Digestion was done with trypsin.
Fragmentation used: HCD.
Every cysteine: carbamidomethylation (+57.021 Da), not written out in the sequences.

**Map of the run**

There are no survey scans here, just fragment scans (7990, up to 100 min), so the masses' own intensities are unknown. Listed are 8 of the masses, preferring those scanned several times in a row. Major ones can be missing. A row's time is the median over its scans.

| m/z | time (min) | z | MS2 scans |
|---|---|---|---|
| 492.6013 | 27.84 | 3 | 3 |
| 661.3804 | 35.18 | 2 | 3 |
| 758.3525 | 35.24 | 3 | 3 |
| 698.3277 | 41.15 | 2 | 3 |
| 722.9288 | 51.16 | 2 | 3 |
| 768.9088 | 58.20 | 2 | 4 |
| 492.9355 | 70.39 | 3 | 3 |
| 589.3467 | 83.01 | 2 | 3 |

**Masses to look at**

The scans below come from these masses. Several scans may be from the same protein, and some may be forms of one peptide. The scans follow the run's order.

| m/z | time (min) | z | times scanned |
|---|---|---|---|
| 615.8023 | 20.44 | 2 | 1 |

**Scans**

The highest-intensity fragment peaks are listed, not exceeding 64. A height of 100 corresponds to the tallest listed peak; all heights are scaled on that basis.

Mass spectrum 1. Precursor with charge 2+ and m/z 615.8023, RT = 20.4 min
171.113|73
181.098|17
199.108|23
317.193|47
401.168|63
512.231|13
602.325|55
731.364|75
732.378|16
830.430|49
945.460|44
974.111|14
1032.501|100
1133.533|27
Interpretation: TPSDYRHQLN
How sure: 90%
Annotated peaks: 171.113 -> a2; 401.168 -> b4; 830.430 -> y6; 945.460 -> y7; 199.108 -> b2; 181.098 -> b2-18

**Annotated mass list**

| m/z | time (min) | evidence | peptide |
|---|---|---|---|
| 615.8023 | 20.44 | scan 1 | TPSDYRHQLN |